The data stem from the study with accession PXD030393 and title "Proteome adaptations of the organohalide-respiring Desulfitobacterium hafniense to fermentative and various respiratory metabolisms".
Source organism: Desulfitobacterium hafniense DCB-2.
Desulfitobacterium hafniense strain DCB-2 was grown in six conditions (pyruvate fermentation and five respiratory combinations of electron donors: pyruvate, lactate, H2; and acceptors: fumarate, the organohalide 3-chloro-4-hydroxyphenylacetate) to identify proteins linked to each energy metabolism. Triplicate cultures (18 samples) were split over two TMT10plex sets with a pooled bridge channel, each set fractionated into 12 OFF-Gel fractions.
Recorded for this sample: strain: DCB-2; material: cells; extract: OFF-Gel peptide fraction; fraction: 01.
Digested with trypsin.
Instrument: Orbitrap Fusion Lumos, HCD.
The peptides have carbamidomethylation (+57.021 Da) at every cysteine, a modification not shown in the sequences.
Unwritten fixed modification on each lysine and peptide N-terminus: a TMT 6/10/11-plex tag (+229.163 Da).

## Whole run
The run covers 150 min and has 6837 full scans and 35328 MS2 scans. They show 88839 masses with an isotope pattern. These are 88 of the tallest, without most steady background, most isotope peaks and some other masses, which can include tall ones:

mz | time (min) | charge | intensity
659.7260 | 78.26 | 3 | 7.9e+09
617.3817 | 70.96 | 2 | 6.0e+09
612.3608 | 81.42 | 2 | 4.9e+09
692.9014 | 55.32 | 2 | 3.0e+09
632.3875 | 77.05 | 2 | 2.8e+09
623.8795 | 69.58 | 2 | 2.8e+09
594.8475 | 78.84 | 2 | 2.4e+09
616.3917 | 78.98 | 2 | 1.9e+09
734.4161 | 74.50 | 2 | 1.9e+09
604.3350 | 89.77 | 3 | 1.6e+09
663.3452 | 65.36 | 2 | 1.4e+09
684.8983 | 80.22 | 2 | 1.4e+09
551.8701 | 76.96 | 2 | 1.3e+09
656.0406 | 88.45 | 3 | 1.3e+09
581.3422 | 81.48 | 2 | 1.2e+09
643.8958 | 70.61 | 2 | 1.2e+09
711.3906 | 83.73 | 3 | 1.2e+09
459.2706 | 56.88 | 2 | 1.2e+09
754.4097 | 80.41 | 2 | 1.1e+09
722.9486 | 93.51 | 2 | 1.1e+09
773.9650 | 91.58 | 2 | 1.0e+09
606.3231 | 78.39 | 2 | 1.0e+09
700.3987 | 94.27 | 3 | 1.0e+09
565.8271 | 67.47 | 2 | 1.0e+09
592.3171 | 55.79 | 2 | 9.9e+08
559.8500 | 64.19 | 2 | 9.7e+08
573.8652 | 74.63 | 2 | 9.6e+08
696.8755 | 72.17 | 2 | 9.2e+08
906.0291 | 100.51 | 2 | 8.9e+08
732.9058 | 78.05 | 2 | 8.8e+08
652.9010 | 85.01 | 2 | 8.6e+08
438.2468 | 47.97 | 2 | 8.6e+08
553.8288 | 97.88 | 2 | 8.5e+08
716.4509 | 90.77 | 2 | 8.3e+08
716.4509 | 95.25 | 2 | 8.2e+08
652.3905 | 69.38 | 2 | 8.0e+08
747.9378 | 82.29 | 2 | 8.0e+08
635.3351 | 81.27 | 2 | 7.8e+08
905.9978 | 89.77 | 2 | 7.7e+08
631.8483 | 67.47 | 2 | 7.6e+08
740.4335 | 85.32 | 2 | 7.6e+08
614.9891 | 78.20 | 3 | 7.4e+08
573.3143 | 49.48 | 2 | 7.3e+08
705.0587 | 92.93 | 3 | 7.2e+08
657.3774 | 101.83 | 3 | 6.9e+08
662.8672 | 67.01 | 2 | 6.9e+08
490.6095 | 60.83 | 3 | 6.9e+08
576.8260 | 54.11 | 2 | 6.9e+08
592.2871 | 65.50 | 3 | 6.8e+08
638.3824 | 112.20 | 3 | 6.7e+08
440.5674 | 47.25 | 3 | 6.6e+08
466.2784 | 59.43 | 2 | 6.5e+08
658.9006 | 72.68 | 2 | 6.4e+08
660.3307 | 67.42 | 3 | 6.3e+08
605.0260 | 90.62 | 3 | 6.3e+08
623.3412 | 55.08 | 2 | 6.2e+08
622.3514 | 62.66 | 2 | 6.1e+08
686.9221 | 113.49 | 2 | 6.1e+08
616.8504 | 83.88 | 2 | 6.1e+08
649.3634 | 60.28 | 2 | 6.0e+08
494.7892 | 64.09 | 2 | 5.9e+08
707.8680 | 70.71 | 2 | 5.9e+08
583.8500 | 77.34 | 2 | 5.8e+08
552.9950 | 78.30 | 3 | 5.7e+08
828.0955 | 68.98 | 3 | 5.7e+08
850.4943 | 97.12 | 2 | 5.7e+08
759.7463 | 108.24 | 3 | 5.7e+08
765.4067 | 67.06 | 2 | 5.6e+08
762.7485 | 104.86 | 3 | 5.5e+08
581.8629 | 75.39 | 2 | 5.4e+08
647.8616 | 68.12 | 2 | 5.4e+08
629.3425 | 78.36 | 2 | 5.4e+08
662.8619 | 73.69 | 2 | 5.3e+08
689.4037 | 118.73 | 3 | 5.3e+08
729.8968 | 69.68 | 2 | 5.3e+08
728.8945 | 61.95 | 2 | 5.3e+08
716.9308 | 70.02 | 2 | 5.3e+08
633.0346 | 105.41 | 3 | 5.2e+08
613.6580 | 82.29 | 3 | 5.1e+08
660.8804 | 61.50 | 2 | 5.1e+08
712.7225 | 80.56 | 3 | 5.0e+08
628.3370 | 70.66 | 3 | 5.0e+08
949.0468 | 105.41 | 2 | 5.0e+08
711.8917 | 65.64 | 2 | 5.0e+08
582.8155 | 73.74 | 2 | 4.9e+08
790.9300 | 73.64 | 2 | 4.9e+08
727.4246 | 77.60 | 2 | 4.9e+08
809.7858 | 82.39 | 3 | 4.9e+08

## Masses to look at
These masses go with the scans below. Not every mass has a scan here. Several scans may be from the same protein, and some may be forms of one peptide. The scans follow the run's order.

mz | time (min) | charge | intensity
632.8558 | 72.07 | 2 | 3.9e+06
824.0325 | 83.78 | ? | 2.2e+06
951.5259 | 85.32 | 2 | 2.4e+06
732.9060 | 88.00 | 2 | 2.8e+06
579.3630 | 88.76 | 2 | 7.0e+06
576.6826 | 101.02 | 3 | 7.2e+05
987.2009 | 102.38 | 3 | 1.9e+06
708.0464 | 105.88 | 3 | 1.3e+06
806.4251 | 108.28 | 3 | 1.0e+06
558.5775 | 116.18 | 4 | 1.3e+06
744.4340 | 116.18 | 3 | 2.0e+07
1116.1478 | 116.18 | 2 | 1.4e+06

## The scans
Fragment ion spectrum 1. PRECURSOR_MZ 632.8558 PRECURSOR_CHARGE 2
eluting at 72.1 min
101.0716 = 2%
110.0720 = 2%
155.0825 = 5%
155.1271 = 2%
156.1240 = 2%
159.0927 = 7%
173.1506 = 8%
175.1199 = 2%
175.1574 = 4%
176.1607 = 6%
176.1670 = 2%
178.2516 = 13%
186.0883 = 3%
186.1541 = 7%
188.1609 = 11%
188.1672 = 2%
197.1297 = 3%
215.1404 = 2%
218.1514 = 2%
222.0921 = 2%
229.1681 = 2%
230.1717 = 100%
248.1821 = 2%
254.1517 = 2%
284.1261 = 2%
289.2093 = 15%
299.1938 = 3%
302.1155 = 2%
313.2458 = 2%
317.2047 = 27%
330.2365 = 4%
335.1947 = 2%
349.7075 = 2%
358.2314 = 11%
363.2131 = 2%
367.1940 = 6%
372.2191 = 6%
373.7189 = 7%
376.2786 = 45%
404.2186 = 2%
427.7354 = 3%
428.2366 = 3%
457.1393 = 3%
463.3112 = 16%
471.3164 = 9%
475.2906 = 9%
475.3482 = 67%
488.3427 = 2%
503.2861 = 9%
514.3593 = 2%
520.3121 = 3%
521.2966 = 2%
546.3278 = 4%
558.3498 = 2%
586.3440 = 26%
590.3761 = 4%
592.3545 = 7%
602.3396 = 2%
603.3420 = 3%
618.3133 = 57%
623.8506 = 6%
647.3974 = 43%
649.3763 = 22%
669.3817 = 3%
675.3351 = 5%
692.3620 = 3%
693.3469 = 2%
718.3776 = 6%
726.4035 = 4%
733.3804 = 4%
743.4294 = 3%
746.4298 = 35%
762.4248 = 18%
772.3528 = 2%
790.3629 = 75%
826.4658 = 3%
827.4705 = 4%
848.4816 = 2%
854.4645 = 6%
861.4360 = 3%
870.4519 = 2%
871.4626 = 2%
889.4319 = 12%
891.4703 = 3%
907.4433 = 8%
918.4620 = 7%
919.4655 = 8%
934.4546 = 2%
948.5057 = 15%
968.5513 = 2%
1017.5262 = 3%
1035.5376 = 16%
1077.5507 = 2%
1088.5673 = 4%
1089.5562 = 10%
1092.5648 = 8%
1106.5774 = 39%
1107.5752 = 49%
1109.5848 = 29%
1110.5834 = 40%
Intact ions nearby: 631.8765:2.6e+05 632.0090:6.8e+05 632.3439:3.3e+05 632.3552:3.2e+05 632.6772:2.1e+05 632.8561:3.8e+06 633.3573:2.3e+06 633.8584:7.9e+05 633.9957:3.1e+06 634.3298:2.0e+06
Fragment ions: 230.1717 tag ion; 790.3629 b5; 475.3482 y2; 618.3133 b3; 376.2786 y1; 647.3974 y4; 317.2047 b1; 762.4248 y5; 289.2093 a1; 948.5057 y6; 889.4319 b6; 503.2861 b2; 475.2906 a2; 159.0927 imm. W; 623.8506 precursor-H2O 2+; 675.3351 b4; 590.3761 y3; 861.4360 a6; 772.3528 b5-H2O
Putative IDs: {"SWDGDVK": "almost certain, 99%"}
Source protein: D-alanine--D-alanyl carrier protein ligase (dltA, B8FZF0)

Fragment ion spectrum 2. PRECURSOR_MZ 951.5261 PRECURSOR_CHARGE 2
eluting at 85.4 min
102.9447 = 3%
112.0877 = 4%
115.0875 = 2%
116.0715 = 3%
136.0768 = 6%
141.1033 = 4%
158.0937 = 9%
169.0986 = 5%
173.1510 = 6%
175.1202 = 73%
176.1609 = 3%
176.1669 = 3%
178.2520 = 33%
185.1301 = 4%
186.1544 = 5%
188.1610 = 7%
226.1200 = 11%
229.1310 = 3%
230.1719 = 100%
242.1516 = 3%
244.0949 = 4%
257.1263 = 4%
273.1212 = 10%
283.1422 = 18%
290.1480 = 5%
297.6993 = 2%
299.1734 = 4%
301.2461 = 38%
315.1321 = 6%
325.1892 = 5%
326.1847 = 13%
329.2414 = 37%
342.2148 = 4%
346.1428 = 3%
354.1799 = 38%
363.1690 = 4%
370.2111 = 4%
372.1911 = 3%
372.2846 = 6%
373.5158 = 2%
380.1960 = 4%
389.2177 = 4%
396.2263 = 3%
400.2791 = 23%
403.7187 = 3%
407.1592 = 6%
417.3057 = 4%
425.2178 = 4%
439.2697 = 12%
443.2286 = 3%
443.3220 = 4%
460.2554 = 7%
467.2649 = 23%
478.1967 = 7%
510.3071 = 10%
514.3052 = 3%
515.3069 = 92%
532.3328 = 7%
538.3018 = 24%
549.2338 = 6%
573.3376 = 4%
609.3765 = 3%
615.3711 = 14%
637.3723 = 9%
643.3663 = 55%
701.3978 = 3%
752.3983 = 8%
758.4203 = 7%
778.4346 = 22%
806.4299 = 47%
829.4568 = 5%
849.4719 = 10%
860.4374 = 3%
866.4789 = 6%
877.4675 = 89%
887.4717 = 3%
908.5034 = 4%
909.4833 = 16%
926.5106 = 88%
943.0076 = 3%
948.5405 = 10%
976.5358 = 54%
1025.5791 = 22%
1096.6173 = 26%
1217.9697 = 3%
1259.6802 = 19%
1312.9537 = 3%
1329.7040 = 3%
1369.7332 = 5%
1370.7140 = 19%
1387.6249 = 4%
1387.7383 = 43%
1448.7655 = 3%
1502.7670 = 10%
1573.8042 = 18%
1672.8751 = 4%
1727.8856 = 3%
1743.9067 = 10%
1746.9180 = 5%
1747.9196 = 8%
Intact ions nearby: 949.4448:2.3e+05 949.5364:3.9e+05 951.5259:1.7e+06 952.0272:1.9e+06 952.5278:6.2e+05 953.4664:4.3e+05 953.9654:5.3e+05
Fragment ions: 230.1719 tag ion; 515.3069 b3; 877.4675 b6; 926.5106 y10; 175.1202 y1; 643.3663 b4; 976.5358 b7; 806.4299 b5; 1387.7383 y14; 354.1799 int(PAGGA); 301.2461 a1; 329.2414 b1; 1096.6173 y12; 467.2649 int(PAGGAL); 400.2791 b2; 778.4346 a5; 1025.5791 y11; 1259.6802 y13; 1370.7140 y14-NH3; 283.1422 int(PAGG); 1573.8042 y16; 909.4833 y10-NH3; 615.3711 a4; 226.1200 int(PAG); 273.1212 y2-NH3; 849.4719 a6; 948.5405 a7; 1502.7670 y15; 158.0937 y1-NH3; 460.2554 y4; 758.4203 y8; 478.1967 int(ADQY); 315.1321 int(ADQ); 136.0768 imm. Y; 407.1592 int(DQY); 372.2846 a2; 829.4568 y9; 325.1892 int(VPAG); 169.0986 int(PA); 1369.7332 y14-H2O; 290.1480 y2; 573.3376 y5; 257.1263 int(AGGA); 908.5034 y10-H2O; 112.0877 imm. R-NH3; 141.1033 int(PA-CO); 185.1301 int(AL); 363.1690 int(QYA); 299.1734 int(GGAL); 389.2177 y3; 244.0949 int(DQ); 860.4374 b6-NH3; 701.3978 y7; 242.1516 int(GAL); 943.0076 precursor-NH3 2+; 443.2286 y4-NH3; 372.1911 y3-NH3; 1329.7040 b12
Putative IDs: {"VADQYAVPAGGALAVDR": "almost certain, 99%"}
Source protein: Methylenetetrahydrofolate--tRNA-(uracil-5-)-methyltransferase TrmFO (trmFO, Q24UF0)

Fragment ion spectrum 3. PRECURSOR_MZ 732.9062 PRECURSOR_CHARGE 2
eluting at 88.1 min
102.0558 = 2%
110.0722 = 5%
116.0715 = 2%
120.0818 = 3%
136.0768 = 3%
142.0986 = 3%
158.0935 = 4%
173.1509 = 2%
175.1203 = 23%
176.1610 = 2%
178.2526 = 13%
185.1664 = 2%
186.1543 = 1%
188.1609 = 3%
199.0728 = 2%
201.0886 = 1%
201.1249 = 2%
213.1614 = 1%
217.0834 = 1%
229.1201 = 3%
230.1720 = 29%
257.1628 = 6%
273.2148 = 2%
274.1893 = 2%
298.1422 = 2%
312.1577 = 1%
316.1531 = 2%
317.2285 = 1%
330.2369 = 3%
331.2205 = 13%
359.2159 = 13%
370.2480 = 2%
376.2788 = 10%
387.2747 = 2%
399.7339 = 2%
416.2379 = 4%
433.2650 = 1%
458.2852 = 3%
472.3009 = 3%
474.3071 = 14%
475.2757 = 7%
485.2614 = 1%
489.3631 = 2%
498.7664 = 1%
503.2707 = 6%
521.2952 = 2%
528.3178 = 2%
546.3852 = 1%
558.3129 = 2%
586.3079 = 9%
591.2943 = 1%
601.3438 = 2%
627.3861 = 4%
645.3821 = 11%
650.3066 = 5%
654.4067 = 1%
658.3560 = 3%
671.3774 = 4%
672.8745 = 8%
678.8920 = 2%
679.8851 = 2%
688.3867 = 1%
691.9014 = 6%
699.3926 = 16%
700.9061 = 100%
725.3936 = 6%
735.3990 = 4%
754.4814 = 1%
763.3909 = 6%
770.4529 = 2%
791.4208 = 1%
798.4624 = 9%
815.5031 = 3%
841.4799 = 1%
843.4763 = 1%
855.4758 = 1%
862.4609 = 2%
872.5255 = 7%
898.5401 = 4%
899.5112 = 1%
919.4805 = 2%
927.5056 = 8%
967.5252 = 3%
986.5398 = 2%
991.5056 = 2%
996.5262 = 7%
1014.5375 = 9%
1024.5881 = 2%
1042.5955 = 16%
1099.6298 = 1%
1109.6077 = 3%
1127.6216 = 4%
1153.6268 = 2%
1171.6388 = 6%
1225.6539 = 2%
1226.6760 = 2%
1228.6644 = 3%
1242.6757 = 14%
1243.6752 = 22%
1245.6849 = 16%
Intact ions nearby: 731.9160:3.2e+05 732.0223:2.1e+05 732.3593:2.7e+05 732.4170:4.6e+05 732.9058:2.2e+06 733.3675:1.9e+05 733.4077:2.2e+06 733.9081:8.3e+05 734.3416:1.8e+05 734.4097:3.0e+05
Fragment ions: 700.9061 precursor-CH4SO 2+; 230.1720 tag ion; 175.1203 y1; 699.3926 b5-CH4SO; 1042.5955 y10-CH4SO; 474.3071 y4; 331.2205 a1; 359.2159 b1; 798.4624 b6-CH4SO; 1014.5375 b8-CH4SO; 586.3079 b4-CH4SO; 927.5056 b7-CH4SO; 475.2757 a3; 503.2707 b3; 257.1628 y2-NH3; 763.3909 b5; 650.3066 b4; 735.3990 a5; 1127.6216 b9-CH4SO; 158.0935 y1-NH3; 898.5401 y8-CH4SO; 416.2379 b2; 815.5031 y7; 387.2747 y3; 991.5056 b7; 102.0558 imm. E; 370.2480 y3-NH3; 298.1422 int(VES-H2O); 274.1893 y2; 316.1531 int(VES); 862.4609 b6; 485.2614 b3-H2O
Putative IDs: {"EGSM(+15.99)IVESLVR": "almost certain, 99%"}
Source protein: Malonyl CoA-acyl carrier protein transacylase (Dhaf_3818, B8FRS4)

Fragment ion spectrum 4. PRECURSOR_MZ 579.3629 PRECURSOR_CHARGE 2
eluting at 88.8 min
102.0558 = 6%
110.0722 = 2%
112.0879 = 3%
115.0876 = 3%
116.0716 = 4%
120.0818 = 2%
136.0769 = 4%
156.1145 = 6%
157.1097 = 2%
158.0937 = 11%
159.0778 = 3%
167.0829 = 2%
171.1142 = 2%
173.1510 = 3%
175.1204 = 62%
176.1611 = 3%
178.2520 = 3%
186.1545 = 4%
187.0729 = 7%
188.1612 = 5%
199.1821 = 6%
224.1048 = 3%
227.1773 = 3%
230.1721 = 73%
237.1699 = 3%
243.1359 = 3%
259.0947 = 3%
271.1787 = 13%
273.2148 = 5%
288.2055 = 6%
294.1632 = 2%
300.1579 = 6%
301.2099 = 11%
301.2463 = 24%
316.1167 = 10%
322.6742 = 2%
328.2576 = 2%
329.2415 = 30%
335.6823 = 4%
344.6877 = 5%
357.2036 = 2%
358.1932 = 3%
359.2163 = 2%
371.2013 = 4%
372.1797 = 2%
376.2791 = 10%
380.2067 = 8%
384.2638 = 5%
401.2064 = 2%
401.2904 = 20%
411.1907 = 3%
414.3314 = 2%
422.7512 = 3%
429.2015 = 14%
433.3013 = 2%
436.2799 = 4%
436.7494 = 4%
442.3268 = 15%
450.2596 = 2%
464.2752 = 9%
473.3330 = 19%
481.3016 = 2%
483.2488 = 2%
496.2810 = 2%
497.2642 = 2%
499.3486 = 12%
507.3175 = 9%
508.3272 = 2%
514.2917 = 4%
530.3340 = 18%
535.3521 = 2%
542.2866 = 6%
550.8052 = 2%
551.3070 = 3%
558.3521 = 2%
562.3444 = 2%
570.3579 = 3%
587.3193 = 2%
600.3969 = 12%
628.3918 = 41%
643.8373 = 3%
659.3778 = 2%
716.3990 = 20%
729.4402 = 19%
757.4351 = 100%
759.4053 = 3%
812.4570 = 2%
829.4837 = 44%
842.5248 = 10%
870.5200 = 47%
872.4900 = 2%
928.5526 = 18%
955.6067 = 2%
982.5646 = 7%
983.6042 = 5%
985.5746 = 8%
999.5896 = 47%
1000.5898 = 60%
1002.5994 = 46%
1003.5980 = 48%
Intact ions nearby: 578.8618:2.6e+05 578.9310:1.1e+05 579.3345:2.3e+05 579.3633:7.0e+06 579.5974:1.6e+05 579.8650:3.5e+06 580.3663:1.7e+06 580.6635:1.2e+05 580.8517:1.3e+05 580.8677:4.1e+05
Fragment ions: 757.4351 b5; 230.1721 tag ion; 175.1204 y1; 870.5200 b6; 829.4837 y7; 628.3918 b4; 329.2415 b1; 301.2463 a1; 716.3990 y6; 401.2904 y3; 729.4402 a5; 530.3340 y4; 442.3268 b2; 429.2015 int(LGEE); 271.1787 y2-NH3; 499.3486 b3; 600.3969 a4; 158.0937 y1-NH3; 842.5248 a6; 316.1167 int(GEE); 187.0729 int(GE); 300.1579 int(LGE); 288.2055 y2; 199.1821 int(LI-CO); 102.0558 imm. E; 983.6042 b7; 384.2638 y3-NH3; 227.1773 int(LI); 259.0947 int(EE); 570.3579 precursor-H2O 2+; 112.0879 imm. R-NH3; 243.1359 int(EL); 159.0778 int(GE-CO); 171.1142 int(LG); 812.4570 y7-NH3; 414.3314 a2; 955.6067 a7; 372.1797 int(EEL); 659.3778 y5; 157.1097 y1-H2O
Putative IDs: {"VLGEELIR": "almost certain, 99%"}
Source protein: Malonyl CoA-acyl carrier protein transacylase (Dhaf_3818, B8FRS4)

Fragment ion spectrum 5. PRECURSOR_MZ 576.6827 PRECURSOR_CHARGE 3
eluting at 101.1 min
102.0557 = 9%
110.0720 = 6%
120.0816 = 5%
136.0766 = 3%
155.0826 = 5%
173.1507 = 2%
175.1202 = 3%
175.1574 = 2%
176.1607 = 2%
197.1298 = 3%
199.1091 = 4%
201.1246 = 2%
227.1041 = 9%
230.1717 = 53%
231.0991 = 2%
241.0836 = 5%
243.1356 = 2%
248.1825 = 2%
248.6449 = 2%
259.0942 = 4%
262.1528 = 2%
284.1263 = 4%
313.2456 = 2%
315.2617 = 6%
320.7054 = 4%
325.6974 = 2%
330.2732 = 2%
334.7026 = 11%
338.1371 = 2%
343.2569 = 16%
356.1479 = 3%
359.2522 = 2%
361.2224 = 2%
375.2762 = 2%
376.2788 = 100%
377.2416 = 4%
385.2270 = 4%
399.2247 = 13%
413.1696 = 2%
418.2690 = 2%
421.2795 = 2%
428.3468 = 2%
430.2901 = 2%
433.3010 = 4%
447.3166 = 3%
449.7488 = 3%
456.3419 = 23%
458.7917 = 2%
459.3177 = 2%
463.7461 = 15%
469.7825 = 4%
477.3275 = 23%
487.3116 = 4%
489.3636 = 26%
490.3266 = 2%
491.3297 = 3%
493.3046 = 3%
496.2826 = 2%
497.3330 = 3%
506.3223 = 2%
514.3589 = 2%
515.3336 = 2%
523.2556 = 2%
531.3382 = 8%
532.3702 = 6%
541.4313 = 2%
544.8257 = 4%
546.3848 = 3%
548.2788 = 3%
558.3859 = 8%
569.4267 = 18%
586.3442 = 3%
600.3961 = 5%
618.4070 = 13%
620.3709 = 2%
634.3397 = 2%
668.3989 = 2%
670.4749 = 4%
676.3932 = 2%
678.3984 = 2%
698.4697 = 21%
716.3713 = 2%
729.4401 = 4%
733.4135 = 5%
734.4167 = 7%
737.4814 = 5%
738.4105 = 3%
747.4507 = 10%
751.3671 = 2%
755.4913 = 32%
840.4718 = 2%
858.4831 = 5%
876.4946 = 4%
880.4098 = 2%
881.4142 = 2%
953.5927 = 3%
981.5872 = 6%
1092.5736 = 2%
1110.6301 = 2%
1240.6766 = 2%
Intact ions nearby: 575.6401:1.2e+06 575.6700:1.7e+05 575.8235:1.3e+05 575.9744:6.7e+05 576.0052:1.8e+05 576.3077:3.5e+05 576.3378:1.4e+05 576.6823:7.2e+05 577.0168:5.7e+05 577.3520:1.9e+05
Fragment ions: 376.2788 y1; 230.1717 tag ion; 755.4913 b5; 489.3636 y2; 456.3419 b2; 698.4697 b4; 569.4267 b3; 343.2569 b1; 618.4070 y3; 747.4507 y4; 227.1041 int(PE); 102.0557 imm. E; 315.2617 a1; 981.5872 b7; 155.0826 int(GP); 737.4814 b5-H2O; 241.0836 int(EE-H2O); 858.4831 y5-H2O; 600.3961 y3-H2O; 199.1091 int(PE-CO); 259.0942 int(EE); 284.1263 int(EGP); 729.4401 y4-H2O; 670.4749 a4; 876.4946 y5; 356.1479 int(PEE); 953.5927 a7; 541.4313 a3; 359.2522 y1-NH3; 428.3468 a2; 231.0991 int(EE-CO); 243.1356 int(LE); 1110.6301 b8; 338.1371 int(PEE-H2O); 413.1696 int(EGPE)
Putative IDs: {"ILLEGPEEELK": "almost certain, 99%"}
Source protein: Malonyl CoA-acyl carrier protein transacylase (Dhaf_3818, B8FRS4)
Probably co-isolated: FIEGGLEDLCVSR, charge 3, m/z 575.31; its peaks: 175.1202 y1; 262.1528 y2; 361.2224 y3; 490.3266 b2; 634.3397 y5; 676.3932 b4; 733.4135 b5

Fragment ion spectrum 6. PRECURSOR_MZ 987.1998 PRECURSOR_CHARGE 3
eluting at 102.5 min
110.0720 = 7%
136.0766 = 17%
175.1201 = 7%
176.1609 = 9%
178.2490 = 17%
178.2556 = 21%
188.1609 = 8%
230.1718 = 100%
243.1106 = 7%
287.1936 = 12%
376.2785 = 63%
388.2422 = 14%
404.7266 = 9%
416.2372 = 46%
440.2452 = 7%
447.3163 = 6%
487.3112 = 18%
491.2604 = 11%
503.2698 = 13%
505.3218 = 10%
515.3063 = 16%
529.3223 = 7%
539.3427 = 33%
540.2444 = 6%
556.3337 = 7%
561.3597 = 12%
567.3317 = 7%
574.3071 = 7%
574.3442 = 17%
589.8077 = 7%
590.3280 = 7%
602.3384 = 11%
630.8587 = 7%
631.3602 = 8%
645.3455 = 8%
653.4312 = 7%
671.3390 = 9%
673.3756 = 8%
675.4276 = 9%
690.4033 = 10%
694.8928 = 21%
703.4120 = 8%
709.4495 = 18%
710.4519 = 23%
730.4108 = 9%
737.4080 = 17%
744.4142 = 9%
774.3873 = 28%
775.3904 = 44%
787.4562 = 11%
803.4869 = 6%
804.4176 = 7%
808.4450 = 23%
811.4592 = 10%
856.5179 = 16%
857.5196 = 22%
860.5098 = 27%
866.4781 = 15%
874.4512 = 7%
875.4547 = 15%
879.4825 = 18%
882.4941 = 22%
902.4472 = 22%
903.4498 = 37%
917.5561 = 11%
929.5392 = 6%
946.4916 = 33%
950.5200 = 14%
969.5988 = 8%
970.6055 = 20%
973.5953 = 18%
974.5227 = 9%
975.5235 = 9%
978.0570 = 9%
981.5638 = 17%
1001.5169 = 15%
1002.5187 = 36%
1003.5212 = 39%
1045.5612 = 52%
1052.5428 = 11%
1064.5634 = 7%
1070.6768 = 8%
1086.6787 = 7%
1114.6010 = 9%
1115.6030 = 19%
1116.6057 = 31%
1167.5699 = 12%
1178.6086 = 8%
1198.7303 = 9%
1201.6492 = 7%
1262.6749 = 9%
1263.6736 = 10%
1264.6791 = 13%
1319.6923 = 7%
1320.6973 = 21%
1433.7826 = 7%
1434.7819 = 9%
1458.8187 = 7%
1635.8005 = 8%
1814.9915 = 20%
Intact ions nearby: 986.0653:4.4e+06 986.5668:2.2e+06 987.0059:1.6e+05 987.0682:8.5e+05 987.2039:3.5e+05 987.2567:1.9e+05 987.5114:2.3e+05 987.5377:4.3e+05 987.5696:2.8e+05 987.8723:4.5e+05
Fragment ions: 230.1718 tag ion; 376.2785 y1; 1045.5612 b8; 416.2372 b2; 946.4916 b7; 860.5098 y6; 882.4941 b7-CH4SO; 973.5953 y7; 981.5638 b8-CH4SO; 875.4547 b6; 388.2422 a2; 1264.6791 b11-CH4SO; 287.1936 b1; 561.3597 y3; 1263.6736 y23-H2O 2+; 690.4033 y4; 811.4592 b6-CH4SO; 673.3756 y4-NH3; 529.3223 b3; 243.1106 int(GQG); 804.4176 b5; 1086.6787 y8; 540.2444 int(PEGQGA); 803.4869 y5; 447.3163 y2
Putative IDs: {"GELM(+15.99)QAAVPEGQGAM(+15.99)AAILGLENAK": "almost certain, 99%"}
Source protein: Malonyl CoA-acyl carrier protein transacylase (Dhaf_3818, B8FRS4)

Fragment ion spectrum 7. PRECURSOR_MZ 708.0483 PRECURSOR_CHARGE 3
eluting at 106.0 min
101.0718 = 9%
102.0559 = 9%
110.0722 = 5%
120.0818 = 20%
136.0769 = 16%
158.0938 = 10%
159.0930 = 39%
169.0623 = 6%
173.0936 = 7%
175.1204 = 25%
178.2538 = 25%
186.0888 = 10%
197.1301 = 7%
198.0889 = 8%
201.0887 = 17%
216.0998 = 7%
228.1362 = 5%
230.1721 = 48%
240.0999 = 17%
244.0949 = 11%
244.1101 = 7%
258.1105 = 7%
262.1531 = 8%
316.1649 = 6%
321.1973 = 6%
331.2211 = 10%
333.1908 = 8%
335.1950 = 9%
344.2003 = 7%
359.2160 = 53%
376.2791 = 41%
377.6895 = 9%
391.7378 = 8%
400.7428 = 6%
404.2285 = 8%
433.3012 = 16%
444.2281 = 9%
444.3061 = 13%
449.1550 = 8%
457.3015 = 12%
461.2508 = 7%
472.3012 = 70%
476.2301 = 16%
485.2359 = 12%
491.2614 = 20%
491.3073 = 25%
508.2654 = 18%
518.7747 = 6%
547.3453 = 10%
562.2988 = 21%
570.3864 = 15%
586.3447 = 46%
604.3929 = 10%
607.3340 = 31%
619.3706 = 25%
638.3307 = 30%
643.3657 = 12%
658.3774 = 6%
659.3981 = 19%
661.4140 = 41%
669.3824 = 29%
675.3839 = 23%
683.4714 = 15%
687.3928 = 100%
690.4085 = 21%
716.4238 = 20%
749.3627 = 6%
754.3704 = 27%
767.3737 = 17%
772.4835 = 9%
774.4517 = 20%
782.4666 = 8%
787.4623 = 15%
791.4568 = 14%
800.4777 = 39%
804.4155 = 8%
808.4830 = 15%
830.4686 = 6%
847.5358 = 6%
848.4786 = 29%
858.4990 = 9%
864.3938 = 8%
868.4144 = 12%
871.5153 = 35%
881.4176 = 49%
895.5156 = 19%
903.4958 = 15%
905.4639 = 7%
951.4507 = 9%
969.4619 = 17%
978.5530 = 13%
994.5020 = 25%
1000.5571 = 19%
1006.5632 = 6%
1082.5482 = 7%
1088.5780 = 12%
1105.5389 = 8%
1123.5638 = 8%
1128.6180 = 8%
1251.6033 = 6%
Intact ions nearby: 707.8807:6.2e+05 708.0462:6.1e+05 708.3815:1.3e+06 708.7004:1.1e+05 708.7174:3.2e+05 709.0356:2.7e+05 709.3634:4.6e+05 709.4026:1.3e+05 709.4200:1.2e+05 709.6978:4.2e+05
Fragment ions: 472.3012 b2; 359.2160 b1; 230.1721 tag ion; 159.0930 imm. W; 848.4786 b6; 619.3706 b3; 175.1204 y1; 675.3839 y6; 690.4085 b4; 562.2988 y5; 774.4517 y7; 120.0818 imm. F; 903.4958 y8; 791.4568 b5; 444.3061 a2; 1088.5780 y10; 331.2211 a1; 158.0938 y1-NH3; 101.0718 imm. Q; 102.0559 imm. E; 444.2281 y4-NH3; 461.2508 y4; 830.4686 b6-H2O
Putative IDs: {"ELFATGWGQEVLTTGQR": "almost certain, 99%"}
Source protein: Malonyl CoA-acyl carrier protein transacylase (Dhaf_3818, B8FRS4)
Probably co-isolated: EINTLAEQLNQFSAASR, charge 3, m/z 707.71; its peaks: 262.1531 y2; 333.1908 y3; 404.2285 y4; 491.2614 y5; 586.3447 b3; 638.3307 y6; 687.3928 b4; 800.4777 b5; 871.5153 b6; 1000.5571 b7; 1128.6180 b8

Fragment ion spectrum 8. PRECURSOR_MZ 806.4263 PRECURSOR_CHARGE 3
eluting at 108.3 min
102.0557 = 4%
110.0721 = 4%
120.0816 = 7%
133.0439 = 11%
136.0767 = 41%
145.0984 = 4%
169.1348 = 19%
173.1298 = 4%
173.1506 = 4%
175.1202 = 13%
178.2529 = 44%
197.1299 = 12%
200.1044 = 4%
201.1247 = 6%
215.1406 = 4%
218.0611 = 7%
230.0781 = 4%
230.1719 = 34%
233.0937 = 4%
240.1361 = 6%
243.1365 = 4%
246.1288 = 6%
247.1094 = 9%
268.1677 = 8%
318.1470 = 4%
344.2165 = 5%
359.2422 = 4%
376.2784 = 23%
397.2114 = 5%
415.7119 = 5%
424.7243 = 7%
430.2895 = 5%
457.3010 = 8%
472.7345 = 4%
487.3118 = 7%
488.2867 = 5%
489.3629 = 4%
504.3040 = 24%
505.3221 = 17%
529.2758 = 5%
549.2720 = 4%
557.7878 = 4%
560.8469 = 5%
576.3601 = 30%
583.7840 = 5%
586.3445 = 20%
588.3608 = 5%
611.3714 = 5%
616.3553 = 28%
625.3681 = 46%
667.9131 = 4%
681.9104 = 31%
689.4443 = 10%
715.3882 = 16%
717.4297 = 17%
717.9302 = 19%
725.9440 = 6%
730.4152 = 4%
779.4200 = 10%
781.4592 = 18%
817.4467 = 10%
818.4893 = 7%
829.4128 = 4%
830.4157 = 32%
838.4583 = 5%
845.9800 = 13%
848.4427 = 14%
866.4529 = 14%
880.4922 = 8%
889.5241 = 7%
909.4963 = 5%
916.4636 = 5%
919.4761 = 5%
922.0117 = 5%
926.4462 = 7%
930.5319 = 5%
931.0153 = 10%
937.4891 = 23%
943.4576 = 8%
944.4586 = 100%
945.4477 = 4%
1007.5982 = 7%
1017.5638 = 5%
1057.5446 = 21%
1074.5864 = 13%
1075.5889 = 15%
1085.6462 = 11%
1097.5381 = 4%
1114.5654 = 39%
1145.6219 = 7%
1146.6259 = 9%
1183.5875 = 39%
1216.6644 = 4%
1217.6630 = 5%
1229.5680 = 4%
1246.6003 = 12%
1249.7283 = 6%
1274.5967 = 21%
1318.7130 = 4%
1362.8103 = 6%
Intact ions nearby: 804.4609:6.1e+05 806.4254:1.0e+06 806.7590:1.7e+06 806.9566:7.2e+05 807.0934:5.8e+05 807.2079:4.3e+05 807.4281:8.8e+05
Fragment ions: 136.0767 imm. Y; 1183.5875 b9-H2O; 230.1719 tag ion; 616.3553 b4; 937.4891 b7; 1075.5889 y10 isotope; 866.4529 b6; 848.4427 b6-H2O; 175.1202 y1; 1074.5864 y10; 817.4467 y7; 779.4200 b5; 1146.6259 y11 isotope; 487.3118 b3; 1145.6219 y11; 919.4761 b7-H2O; 1217.6630 y12 isotope; 909.4963 a7; 930.5319 y8; 1017.5638 y9; 430.2895 b2; 488.2867 y4; 838.4583 a6; 588.3608 a4; 1216.6644 y12; 359.2422 y3; 102.0557 imm. E; 730.4152 y6; 200.1044 int(AAG)
Putative IDs: {"SLGEYSAYTAAGSISLEEALR": "about even, 50%", "SLGEYSAYTAAGSLSLEEALR": "about even, 50%"}
Mass alone cannot separate the I and L versions.
Source protein: Malonyl CoA-acyl carrier protein transacylase (Dhaf_3818, B8FRS4)

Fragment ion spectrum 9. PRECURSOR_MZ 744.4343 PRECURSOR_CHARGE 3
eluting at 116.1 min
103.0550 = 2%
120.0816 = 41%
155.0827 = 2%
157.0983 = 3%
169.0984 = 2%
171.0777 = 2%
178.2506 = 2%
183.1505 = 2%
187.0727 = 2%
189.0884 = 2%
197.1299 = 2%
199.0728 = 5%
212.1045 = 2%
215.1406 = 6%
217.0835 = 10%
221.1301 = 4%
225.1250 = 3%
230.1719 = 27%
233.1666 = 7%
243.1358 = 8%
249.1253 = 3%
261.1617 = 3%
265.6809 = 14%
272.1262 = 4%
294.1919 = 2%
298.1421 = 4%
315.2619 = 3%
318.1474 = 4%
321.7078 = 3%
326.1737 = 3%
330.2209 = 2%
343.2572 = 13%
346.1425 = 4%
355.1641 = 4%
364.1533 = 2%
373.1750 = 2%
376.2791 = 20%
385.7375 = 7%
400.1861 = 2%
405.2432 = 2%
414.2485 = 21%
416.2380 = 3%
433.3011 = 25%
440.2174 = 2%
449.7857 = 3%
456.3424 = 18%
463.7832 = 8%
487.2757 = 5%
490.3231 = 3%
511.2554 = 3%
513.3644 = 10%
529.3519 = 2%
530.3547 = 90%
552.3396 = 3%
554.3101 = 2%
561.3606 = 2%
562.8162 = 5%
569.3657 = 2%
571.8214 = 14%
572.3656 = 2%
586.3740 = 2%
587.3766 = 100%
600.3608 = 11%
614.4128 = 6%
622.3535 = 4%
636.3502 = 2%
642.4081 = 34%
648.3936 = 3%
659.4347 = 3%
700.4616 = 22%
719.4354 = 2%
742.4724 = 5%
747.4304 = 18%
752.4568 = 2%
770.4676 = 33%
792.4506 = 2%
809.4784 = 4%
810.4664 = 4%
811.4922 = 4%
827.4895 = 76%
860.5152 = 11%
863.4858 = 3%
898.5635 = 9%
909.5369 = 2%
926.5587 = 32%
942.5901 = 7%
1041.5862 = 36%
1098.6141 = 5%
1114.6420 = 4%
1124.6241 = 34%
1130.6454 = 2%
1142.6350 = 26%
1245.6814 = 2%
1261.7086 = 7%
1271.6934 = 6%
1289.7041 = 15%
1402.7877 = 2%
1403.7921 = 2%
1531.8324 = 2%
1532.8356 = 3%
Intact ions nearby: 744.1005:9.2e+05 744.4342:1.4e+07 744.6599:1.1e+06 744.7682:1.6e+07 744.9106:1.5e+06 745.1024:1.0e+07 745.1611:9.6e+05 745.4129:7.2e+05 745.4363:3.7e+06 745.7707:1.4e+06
Fragment ions: 587.3766 y4; 530.3547 y3; 827.4895 b6; 120.0816 imm. F; 1041.5862 b8; 642.4081 b4; 1124.6241 b9-H2O; 770.4676 b5; 926.5587 b7; 230.1719 tag ion; 1142.6350 b9; 433.3011 y2; 700.4616 y5; 376.2791 y1; 456.3424 b2; 1289.7041 b10; 265.6809 y3 2+; 343.2572 b1; 513.3644 b3; 217.0835 int(DT); 898.5635 a7; 243.1358 int(IE); 233.1666 int(FI-CO); 942.5901 y7; 1261.7086 a10; 215.1406 int(IE-CO); 1271.6934 b10-H2O; 614.4128 a4; 199.0728 int(DT-H2O); 742.4724 a5; 810.4664 b6-NH3; 272.1262 int(GVD); 811.4922 y6-H2O; 346.1425 int(DTF-H2O); 221.1301 int(TF-CO); 1114.6420 a9; 809.4784 b6-H2O; 315.2619 a1; 261.1617 int(FI); 249.1253 int(TF); 225.1250 int(IE-H2O); 157.0983 int(GV); 1532.8356 b12 isotope; 1531.8324 b12; 364.1533 int(DTF); 400.1861 int(QGVD); 189.0884 int(DT-CO); 1403.7921 b11 isotope; 909.5369 b7-NH3; 1402.7877 b11; 373.1750 int(GVDT); 294.1919 y4 2+; 569.3657 y4-H2O; 155.0827 int(GP); 187.0727 int(GE); 212.1045 int(GPG); 752.4568 b5-H2O
Putative IDs: {"LLGEQGVDTFIELGPGK": "almost certain, 99%"}
Source protein: Malonyl CoA-acyl carrier protein transacylase (Dhaf_3818, B8FRS4)

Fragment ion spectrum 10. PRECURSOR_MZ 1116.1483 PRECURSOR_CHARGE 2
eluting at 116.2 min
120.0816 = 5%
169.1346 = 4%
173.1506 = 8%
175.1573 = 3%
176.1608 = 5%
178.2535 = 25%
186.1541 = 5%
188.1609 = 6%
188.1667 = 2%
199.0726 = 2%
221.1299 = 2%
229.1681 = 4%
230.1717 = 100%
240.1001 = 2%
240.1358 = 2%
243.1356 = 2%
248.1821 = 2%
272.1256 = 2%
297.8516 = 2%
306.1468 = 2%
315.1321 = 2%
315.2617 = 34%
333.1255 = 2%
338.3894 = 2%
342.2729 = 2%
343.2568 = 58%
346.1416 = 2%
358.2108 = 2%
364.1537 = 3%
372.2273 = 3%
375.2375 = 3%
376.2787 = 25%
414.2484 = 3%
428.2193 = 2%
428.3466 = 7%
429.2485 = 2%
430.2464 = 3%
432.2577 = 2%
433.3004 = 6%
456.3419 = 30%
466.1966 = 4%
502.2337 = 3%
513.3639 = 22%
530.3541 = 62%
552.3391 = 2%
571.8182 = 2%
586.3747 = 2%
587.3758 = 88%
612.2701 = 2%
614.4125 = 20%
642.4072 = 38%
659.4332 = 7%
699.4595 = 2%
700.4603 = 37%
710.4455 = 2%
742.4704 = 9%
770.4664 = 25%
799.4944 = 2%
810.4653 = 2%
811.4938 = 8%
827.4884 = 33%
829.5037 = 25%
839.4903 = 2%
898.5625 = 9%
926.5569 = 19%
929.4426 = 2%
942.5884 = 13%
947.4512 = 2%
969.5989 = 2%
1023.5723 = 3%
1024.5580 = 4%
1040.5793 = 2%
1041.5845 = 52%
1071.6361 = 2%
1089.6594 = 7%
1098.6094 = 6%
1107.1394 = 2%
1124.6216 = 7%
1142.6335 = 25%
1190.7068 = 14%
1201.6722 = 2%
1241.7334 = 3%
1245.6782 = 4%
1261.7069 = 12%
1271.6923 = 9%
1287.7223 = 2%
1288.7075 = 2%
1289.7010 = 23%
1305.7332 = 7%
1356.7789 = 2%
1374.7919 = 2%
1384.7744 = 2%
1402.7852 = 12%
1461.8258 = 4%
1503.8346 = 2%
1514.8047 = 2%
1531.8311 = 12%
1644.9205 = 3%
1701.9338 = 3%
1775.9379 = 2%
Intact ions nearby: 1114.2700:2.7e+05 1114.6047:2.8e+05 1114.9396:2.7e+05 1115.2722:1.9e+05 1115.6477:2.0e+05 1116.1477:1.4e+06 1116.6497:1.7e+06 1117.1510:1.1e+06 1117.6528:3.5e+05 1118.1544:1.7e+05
The same neutral mass as scan 9, in a different charge state and at about the same time. The peaks in common include scan 9's b11, b12, y1, y2, y3, y4, y5 and y7.
Fragment ions: 230.1717 tag ion; 587.3758 y4; 530.3541 y3; 343.2568 b1; 1041.5845 b8; 642.4072 b4; 700.4603 y5; 315.2617 a1; 827.4884 b6; 456.3419 b2; 1142.6335 b9; 770.4664 b5; 376.2787 y1; 829.5037 y6; 1289.7010 b10; 513.3639 b3; 614.4125 a4; 926.5569 b7; 1190.7068 y9; 942.5884 y7; 1261.7069 a10; 1402.7852 b11; 1531.8311 b12; 1271.6923 b10-H2O; 898.5625 a7; 742.4704 a5; 811.4938 y6-H2O; 1089.6594 y8; 1305.7332 y10; 1124.6216 b9-H2O; 428.3466 a2; 433.3004 y2; 120.0816 imm. F; 1461.8258 y12; 1024.5580 b8-NH3; 1644.9205 b13; 1023.5723 b8-H2O; 364.1537 int(DTF); 1701.9338 b14; 1107.1394 precursor-H2O 2+; 243.1356 int(IE); 346.1416 int(DTF-H2O); 315.1321 int(GEQ); 1514.8047 b12-NH3; 1287.7223 y10-H2O; 1775.9379 y15; 799.4944 a6; 810.4653 b6-NH3; 1288.7075 y10-NH3; 428.2193 int(LGEQ); 1503.8346 a12; 1374.7919 a11; 272.1256 int(GVD); 1384.7744 b11-H2O
Putative IDs: {"LLGEQGVDTFIELGPGK": "almost certain, 99%"}
Source protein: Malonyl CoA-acyl carrier protein transacylase (Dhaf_3818, B8FRS4)

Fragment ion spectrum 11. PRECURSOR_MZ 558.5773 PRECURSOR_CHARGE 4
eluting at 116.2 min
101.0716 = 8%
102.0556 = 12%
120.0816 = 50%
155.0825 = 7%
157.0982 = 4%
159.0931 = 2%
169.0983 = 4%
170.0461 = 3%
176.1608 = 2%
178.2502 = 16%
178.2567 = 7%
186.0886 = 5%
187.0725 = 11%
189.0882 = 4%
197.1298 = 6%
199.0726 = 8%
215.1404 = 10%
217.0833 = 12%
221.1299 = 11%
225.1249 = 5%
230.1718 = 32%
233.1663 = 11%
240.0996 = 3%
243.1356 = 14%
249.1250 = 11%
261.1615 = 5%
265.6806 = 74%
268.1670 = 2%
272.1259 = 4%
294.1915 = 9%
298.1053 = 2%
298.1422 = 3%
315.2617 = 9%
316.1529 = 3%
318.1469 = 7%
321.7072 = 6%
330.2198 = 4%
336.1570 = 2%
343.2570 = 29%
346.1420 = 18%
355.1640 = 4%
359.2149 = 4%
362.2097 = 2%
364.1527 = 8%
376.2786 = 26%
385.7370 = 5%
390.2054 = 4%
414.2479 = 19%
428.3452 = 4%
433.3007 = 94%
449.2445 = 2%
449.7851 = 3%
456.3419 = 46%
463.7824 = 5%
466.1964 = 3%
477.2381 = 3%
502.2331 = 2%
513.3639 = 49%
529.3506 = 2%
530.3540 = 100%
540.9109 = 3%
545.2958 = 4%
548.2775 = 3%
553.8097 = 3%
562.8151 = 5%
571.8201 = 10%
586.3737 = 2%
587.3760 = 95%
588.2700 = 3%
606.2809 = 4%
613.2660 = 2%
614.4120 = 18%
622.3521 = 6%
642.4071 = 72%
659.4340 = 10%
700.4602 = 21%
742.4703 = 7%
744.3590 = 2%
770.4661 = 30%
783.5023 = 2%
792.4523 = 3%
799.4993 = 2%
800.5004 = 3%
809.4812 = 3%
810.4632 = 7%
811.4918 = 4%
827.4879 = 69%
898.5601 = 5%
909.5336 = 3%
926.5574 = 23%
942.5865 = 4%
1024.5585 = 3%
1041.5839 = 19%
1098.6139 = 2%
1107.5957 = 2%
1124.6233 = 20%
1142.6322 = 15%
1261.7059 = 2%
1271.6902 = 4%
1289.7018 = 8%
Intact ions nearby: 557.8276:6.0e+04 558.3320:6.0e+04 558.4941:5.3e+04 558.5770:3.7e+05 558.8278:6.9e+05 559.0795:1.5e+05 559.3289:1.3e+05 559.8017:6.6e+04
Same neutral mass as scan 9, at another charge and at about the same time. Shared peaks include scan 9's y1, y2, y3, y3 2+, y4, y4 2+, y5 and y7.
Fragment ions: 530.3540 y3; 587.3760 y4; 433.3007 y2; 265.6806 y3 2+; 642.4071 b4; 827.4879 b6; 120.0816 imm. F; 513.3639 b3; 456.3419 b2; 230.1718 tag ion; 770.4661 b5; 343.2570 b1; 376.2786 y1; 926.5574 b7; 700.4602 y5; 1124.6233 b9-H2O; 1041.5839 b8; 614.4120 a4; 346.1420 int(DTF-H2O); 1142.6322 b9; 243.1356 int(IE); 217.0833 int(DT); 102.0556 imm. E; 221.1299 int(TF-CO); 233.1663 int(FI-CO); 187.0725 int(GE); 249.1250 int(TF); 215.1404 int(IE-CO); 294.1915 y4 2+; 315.2617 a1; 199.0726 int(DT-H2O); 101.0716 imm. Q; 364.1527 int(DTF); 1289.7018 b10; 155.0825 int(GP); 742.4703 a5; 810.4632 b6-NH3; 261.1615 int(FI); 898.5601 a7; 225.1249 int(IE-H2O); 186.0886 int(QG); 390.2054 int(FIE); 811.4918 y6-H2O; 272.1259 int(GVD); 1271.6902 b10-H2O; 189.0882 int(DT-CO); 428.3452 a2; 942.5865 y7; 157.0982 int(GV); 809.4812 b6-H2O; 1024.5585 b8-NH3; 298.1422 int(VDT-H2O); 477.2381 int(DTFI); 316.1529 int(VDT); 909.5336 b7-NH3; 362.2097 int(TFI); 268.1670 int(LGP); 1261.7059 a10
Putative IDs: {"LLGEQGVDTFIELGPGK": "almost certain, 99%"}
Source protein: Malonyl CoA-acyl carrier protein transacylase (Dhaf_3818, B8FRS4)

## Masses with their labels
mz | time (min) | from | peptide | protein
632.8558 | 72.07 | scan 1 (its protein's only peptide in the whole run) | SWDGDVK | dltA (rests on one peptide)
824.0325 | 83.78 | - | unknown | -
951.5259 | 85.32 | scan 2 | VADQYAVPAGGALAVDR | trmFO
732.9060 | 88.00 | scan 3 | EGSM(+15.99)IVESLVR | Malonyl CoA-acyl carrier protein transacylase (B8FRS4)
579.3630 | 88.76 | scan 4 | VLGEELIR | Malonyl CoA-acyl carrier protein transacylase (B8FRS4)
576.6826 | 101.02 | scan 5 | ILLEGPEEELK | Malonyl CoA-acyl carrier protein transacylase (B8FRS4)
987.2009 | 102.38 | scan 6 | GELM(+15.99)QAAVPEGQGAM(+15.99)AAILGLENAK | Malonyl CoA-acyl carrier protein transacylase (B8FRS4)
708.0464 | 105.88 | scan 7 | ELFATGWGQEVLTTGQR | Malonyl CoA-acyl carrier protein transacylase (B8FRS4)
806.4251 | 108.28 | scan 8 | SLGEYSAYTAAGSISLEEALR (I or L uncertain) | Malonyl CoA-acyl carrier protein transacylase (B8FRS4)
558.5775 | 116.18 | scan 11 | LLGEQGVDTFIELGPGK | Malonyl CoA-acyl carrier protein transacylase (B8FRS4)
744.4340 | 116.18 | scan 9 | LLGEQGVDTFIELGPGK | Malonyl CoA-acyl carrier protein transacylase (B8FRS4)
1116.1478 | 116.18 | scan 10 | LLGEQGVDTFIELGPGK | Malonyl CoA-acyl carrier protein transacylase (B8FRS4)

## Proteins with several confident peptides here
- Scans 3, 4, 5, 6, 7, 8, 9, 10 and 11: 7 peptides of Malonyl CoA-acyl carrier protein transacylase (Dhaf_3818, B8FRS4). These scans cover residues 21-56, 90-110, 116-140, 239-249 and 263-279 of its 313 residues.